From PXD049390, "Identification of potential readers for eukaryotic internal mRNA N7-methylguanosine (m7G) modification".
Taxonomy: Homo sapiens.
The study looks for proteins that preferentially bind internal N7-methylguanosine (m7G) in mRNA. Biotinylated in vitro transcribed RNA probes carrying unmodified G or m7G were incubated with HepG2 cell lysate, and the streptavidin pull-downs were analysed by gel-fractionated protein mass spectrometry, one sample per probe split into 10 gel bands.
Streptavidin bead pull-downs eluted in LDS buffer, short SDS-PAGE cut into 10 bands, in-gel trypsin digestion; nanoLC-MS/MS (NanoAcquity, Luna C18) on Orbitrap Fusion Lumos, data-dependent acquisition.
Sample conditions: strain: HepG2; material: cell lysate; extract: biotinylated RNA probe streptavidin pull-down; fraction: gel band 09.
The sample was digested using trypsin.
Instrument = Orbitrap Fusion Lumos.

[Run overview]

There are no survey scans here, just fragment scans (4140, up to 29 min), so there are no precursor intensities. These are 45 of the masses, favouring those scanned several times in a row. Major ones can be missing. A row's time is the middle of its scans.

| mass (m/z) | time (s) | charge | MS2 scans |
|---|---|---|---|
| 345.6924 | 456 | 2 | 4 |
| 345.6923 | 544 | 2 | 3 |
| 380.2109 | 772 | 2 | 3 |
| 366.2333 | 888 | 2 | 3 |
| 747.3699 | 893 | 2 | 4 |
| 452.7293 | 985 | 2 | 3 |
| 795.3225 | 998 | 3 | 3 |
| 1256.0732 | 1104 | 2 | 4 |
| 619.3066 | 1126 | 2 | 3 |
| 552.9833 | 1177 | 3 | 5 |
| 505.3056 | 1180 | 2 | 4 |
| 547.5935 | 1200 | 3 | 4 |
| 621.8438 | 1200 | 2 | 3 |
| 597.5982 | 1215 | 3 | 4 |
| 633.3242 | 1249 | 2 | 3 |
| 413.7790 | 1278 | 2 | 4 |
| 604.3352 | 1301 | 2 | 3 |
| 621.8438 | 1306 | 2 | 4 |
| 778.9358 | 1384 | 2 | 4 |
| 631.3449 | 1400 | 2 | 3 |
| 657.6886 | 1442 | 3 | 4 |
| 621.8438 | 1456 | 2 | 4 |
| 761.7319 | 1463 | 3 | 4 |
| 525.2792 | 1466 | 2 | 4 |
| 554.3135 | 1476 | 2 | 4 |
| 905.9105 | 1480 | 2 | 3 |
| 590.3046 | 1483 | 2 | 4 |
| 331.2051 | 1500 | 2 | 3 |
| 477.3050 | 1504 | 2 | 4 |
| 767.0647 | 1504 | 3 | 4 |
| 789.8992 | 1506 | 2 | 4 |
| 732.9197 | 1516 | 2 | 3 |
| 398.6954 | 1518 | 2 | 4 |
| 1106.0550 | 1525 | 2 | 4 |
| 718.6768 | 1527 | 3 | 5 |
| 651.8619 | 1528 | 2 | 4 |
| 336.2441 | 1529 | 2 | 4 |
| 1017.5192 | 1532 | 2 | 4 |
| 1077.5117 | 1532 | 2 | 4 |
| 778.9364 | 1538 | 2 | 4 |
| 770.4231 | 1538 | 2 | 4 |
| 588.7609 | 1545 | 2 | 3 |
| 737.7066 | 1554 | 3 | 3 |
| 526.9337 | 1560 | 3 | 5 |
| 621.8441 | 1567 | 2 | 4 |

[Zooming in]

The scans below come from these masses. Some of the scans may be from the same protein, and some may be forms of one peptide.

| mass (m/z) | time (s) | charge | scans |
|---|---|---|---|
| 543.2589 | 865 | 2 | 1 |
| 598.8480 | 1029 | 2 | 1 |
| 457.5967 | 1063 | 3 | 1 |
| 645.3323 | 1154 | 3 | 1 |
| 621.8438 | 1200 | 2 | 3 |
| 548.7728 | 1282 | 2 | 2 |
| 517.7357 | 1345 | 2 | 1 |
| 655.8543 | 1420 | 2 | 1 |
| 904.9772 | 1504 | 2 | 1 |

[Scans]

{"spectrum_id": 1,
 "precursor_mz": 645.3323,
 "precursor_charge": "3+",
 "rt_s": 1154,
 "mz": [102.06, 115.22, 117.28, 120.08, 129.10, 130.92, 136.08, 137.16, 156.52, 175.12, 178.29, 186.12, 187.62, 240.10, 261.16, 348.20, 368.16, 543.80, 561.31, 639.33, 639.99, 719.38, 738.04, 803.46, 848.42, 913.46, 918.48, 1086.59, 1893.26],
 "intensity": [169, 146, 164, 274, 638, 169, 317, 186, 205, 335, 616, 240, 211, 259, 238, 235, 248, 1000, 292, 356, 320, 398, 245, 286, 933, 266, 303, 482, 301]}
Candidate peptides:
* KGTVEGFEPADNKC[+57.0215]LLR | high, 90%
Protein: Signal recognition particle 14 kDa protein (SRP14, P37108)
Annotated peaks: imm. E at 102.06, imm. F at 120.08, y1 at 175.12, b2 at 186.12, y9^2 at 543.80, y4 at 561.31, precursor-H2O^3 at 639.33, b7 at 719.38, y6 at 803.46, b8 at 848.42, y7 at 918.48, y9 at 1086.59

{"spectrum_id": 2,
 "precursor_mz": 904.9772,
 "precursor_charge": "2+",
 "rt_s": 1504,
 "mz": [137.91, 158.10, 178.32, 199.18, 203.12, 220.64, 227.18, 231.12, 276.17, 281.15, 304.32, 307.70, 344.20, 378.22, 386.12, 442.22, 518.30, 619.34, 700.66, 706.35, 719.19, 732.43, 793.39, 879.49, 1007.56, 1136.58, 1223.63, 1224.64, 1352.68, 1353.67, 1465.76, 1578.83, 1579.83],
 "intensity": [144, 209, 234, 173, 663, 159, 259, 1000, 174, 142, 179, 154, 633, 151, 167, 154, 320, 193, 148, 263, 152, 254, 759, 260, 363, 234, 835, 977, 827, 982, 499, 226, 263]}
Candidate peptides:
* MVLLESEQFLTELTR | very high, 99%
Protein: Signal recognition particle 14 kDa protein (SRP14, P37108)
Annotated peaks: int(LL-CO) at 199.18, a2 at 203.12, int(LL) at 227.18, b2 at 231.12, y2 at 276.17, b3 at 344.20, y4 at 518.30, y5 at 619.34, y6 at 732.43, y7 at 879.49, y8 at 1007.56, y9 at 1136.58, y10 at 1223.63, y10 iso1 at 1224.64, y11 at 1352.68, y11 iso1 at 1353.67, y12 at 1465.76, y13 at 1578.83, y13 iso1 at 1579.83

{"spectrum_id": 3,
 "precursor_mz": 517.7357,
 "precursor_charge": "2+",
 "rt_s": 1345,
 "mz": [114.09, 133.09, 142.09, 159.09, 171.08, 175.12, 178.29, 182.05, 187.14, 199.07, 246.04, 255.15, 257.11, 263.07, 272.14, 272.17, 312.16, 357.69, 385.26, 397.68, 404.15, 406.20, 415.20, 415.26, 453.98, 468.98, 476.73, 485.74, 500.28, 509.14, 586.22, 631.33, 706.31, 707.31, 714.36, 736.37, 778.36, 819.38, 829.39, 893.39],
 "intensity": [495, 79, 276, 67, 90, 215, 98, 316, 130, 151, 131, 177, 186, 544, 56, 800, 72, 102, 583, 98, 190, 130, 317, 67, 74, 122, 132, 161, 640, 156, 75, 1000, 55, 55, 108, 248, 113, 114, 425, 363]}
Candidate peptides:
* [+42.0106]-VDM[+15.9949]MDLPR | very high, 99%
Protein: Replication protein A 14 kDa subunit (RPA3, P35244)
Annotated peaks: a1 at 114.09, b1 at 142.09, y1 at 175.12, y2-NH3 at 255.15, b2 at 257.11, int(DM[+15.9949]) at 263.07, y2 at 272.17, y3 at 385.26, b3 at 404.15, precursor-CH4SO^2 at 485.74, y4 at 500.28, int(DM[+15.9949]MD) at 509.14, b5-CH4SO at 586.22, y5 at 631.33, y6-CH4SO at 714.36, y6 at 778.36, y7-CH4SO at 829.39, y7 at 893.39

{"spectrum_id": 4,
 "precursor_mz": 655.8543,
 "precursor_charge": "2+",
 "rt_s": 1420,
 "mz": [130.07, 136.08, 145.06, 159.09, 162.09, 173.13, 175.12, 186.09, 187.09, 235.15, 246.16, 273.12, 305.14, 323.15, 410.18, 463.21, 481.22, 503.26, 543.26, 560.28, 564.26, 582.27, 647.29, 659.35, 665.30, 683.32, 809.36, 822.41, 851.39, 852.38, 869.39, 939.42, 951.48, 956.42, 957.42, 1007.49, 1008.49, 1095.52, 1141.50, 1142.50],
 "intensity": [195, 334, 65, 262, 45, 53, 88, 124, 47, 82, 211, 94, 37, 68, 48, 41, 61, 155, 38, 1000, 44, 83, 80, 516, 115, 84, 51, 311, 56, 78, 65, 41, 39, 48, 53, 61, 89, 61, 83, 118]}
Candidate peptides: no reliable match
Part of the spectrum fits: NAHSATTWSGQYVGGAEAR [z=3] - y1 at 175.12, b2 at 186.09, y2 at 246.16, b3 at 323.15, b4 at 410.18, b5 at 481.22, y5 at 503.26, y6 at 560.28, b6 at 582.27, y7 at 659.35, b7 at 683.32, y8 at 822.41, b8 at 869.39, b9 at 956.42, y10 at 1007.49, b11 at 1141.50

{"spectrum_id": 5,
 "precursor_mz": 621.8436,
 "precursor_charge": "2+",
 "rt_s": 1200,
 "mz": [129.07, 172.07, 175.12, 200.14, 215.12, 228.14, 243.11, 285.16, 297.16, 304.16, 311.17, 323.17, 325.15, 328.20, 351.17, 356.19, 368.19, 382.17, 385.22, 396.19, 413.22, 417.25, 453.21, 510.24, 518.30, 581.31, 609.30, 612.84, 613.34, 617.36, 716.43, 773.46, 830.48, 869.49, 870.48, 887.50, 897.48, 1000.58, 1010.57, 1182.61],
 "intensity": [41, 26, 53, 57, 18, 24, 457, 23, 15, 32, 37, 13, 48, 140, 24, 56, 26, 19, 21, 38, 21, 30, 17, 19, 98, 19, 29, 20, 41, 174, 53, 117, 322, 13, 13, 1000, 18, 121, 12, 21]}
Candidate peptides:
* AGNLGGGVVTIER | very high, 99%
Protein: Large ribosomal subunit protein eL22 (RPL22, P35268)
Annotated peaks: b2 at 129.07, int(GN) at 172.07, y1 at 175.12, int(NL-CO) at 200.14, a3 at 215.12, int(NL) at 228.14, b3 at 243.11, int(GNL) at 285.16, y2 at 304.16, a4 at 328.20, b4 at 356.19, a5 at 385.22, b5-NH3 at 396.19, b5 at 413.22, y3 at 417.25, b6-NH3 at 453.21, b7-NH3 at 510.24, y4 at 518.30, b8-NH3 at 609.30, precursor-H2O^2 at 612.84, precursor-NH3^2 at 613.34, y5 at 617.36, y6 at 716.43, y7 at 773.46, y8 at 830.48, y9-H2O at 869.49, y9-NH3 at 870.48, y9 at 887.50, y10 at 1000.58

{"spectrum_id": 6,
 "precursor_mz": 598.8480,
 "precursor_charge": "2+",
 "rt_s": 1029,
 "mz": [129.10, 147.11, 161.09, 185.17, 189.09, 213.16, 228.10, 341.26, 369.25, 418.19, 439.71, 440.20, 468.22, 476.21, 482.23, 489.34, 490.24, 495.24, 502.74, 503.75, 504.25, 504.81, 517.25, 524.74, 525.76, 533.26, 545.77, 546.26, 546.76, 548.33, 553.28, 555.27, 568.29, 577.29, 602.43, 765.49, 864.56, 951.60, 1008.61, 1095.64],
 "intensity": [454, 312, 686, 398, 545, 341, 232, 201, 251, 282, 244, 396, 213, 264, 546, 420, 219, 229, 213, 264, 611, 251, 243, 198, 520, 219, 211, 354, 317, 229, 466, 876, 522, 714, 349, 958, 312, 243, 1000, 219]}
Candidate peptides:
* TSGSVYITLKK | very high, 99%
Protein: Signal recognition particle 14 kDa protein (SRP14, P37108)
Annotated peaks: y1-H2O at 129.10, y1 at 147.11, a2 at 161.09, b2 at 189.09, b3-H2O at 228.10, y4 at 489.34, y9^2 at 504.81, y10^2 at 548.33, y5 at 602.43, y6 at 765.49, y7 at 864.56, y8 at 951.60, y9 at 1008.61, y10 at 1095.64

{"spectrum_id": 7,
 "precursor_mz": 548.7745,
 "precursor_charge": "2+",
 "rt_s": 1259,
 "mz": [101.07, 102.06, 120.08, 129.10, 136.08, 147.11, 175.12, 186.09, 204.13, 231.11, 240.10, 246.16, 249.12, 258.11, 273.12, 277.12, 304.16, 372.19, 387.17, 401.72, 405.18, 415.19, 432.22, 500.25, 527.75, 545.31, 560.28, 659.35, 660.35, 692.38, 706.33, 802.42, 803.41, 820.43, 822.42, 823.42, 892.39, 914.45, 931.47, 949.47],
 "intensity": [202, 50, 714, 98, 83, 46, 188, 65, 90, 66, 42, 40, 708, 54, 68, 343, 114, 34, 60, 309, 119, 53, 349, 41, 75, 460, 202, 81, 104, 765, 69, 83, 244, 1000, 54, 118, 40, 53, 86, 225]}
Candidate peptides:
* FEQFLQER | very high, 99%
Protein: Large ribosomal subunit protein eL22 (RPL22, P35268)
Annotated peaks: imm. Q at 101.07, imm. E at 102.06, imm. F at 120.08, y1 at 175.12, int(EQ-H2O) at 240.10, a2 at 249.12, int(EQ) at 258.11, b2 at 277.12, y2 at 304.16, b3-H2O at 387.17, y6-H2O^2 at 401.72, b3 at 405.18, y3-NH3 at 415.19, y3 at 432.22, y4 at 545.31, y5 at 692.38, y6-H2O at 802.42, y6-NH3 at 803.41, y6 at 820.43, y7-H2O at 931.47, y7 at 949.47

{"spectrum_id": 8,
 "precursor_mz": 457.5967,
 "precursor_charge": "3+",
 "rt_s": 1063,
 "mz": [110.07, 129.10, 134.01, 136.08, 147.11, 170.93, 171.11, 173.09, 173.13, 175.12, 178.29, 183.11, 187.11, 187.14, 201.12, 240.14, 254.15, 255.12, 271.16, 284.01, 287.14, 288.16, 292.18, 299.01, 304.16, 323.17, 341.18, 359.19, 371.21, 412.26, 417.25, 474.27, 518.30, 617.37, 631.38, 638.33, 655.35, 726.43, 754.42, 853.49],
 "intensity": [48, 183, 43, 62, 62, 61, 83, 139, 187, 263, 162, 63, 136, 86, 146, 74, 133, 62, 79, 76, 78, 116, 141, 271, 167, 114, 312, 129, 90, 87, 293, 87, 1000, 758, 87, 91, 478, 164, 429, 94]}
Compared with scan 5, this peptide measures about 128.10 Da heavier. Recurring here: that scan's y1, y2, y3, y4 and y5.
Candidate peptides:
* KAGNLGGGVVTIER | very high, 99%
Protein: Large ribosomal subunit protein eL22 (RPL22, P35268)
Annotated peaks: int(LG) at 171.11, int(VT-CO) at 173.13, y1 at 175.12, b2-NH3 at 183.11, int(VT) at 201.12, b3-NH3 at 240.14, b6^2 at 271.16, y2-NH3 at 287.14, y2 at 304.16, y3 at 417.25, y4 at 518.30, y5 at 617.37, b8-NH3 at 638.33, b8 at 655.35, a9 at 726.43, b9 at 754.42, b10 at 853.49

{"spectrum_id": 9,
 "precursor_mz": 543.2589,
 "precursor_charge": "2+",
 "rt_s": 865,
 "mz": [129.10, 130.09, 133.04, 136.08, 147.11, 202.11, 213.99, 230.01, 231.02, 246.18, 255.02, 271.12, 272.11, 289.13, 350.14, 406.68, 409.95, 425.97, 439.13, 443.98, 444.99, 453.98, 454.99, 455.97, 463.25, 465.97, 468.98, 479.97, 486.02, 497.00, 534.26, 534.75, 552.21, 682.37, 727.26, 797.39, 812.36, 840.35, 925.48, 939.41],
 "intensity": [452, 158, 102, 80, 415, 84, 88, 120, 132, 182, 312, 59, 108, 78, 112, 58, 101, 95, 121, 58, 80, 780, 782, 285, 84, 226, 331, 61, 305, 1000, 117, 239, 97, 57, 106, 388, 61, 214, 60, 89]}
Candidate peptides:
* C[+57.0215]KDC[+57.0215]YLVK | very high, 99%
Protein: Large ribosomal subunit protein bL36m (MRPL36, Q9P0J6)
Annotated peaks: y1-H2O at 129.10, y1-NH3 at 130.09, a1 at 133.04, imm. Y at 136.08, y1 at 147.11, y2 at 246.18, b2-H2O at 271.12, b2-NH3 at 272.11, b2 at 289.13, int(DC[+57.0215]Y) at 439.13, y7^2 at 463.25, precursor-H2O^2 at 534.26, precursor-NH3^2 at 534.75, int(DC[+57.0215]YL) at 552.21, y5 at 682.37, b5 at 727.26, y6 at 797.39, b6 at 840.35, y7 at 925.48, b7 at 939.41

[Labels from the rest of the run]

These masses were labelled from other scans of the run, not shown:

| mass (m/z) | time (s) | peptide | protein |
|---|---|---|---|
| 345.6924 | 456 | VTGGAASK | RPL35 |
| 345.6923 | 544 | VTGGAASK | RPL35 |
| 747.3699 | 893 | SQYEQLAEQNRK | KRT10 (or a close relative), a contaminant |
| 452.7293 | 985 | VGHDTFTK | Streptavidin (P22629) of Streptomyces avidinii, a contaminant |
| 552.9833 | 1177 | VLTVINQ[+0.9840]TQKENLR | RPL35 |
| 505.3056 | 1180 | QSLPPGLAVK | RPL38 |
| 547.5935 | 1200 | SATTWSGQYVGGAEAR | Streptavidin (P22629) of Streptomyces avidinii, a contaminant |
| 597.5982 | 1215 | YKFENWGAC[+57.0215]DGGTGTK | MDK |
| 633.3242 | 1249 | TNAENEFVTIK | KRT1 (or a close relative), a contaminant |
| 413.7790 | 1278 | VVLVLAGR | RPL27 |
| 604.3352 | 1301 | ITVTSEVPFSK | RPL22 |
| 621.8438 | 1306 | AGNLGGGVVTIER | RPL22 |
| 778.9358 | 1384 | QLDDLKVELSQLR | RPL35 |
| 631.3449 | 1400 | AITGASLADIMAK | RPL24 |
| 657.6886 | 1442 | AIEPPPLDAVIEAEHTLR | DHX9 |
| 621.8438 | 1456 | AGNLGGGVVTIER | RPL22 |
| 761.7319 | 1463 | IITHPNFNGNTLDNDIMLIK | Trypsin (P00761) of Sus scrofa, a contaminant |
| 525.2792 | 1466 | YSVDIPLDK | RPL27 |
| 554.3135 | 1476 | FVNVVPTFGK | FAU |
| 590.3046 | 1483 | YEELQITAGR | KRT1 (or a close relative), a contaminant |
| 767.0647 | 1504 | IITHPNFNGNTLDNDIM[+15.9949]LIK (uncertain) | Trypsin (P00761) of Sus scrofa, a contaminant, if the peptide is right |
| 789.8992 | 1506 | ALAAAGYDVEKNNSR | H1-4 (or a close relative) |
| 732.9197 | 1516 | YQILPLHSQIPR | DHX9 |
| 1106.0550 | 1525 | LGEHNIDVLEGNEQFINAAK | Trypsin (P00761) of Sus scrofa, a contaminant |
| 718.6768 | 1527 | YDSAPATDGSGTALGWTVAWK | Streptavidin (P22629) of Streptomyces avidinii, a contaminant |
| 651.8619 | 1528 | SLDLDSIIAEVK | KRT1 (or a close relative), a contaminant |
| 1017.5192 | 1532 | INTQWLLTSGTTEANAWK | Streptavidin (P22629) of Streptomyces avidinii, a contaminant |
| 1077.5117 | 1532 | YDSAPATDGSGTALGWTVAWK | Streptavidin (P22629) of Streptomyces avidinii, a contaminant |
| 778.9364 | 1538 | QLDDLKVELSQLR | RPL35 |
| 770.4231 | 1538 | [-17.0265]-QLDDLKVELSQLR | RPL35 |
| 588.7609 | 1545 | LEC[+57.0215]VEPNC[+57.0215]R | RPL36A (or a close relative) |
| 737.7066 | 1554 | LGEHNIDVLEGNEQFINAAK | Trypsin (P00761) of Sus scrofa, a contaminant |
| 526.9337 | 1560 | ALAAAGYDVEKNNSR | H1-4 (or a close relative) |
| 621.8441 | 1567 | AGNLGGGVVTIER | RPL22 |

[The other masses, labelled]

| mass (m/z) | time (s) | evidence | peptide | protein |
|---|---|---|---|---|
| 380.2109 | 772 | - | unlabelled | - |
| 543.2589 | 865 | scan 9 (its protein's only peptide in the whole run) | C[+57.0215]KDC[+57.0215]YLVK | MRPL36 (rests on one peptide) |
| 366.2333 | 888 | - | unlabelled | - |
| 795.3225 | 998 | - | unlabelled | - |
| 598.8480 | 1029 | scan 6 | TSGSVYITLKK | SRP14 |
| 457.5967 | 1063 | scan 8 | KAGNLGGGVVTIER | RPL22 |
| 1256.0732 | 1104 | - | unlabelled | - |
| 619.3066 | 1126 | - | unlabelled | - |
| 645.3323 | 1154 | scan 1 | KGTVEGFEPADNKC[+57.0215]LLR | SRP14 |
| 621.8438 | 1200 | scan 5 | AGNLGGGVVTIER | RPL22 |
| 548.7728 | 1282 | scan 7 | FEQFLQER | RPL22 |
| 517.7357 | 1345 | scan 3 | [+42.0106]-VDM[+15.9949]MDLPR | RPA3 |
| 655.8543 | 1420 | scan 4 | unlabelled | - |
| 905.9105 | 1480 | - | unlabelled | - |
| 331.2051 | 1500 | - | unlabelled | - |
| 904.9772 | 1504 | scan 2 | MVLLESEQFLTELTR | SRP14 |
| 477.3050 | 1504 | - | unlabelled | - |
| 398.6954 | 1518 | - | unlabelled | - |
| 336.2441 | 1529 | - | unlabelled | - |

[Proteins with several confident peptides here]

- Scans 1, 2 and 6: 3 peptides of Signal recognition particle 14 kDa protein (SRP14, P37108). These scans cover residues 1-15, 22-32 and 43-59 of its 136 residues.
- Scans 5, 7 and 8: 3 peptides of Large ribosomal subunit protein eL22 (RPL22, P35268). These scans cover residues 39-46 and 52-65 of its 128 residues.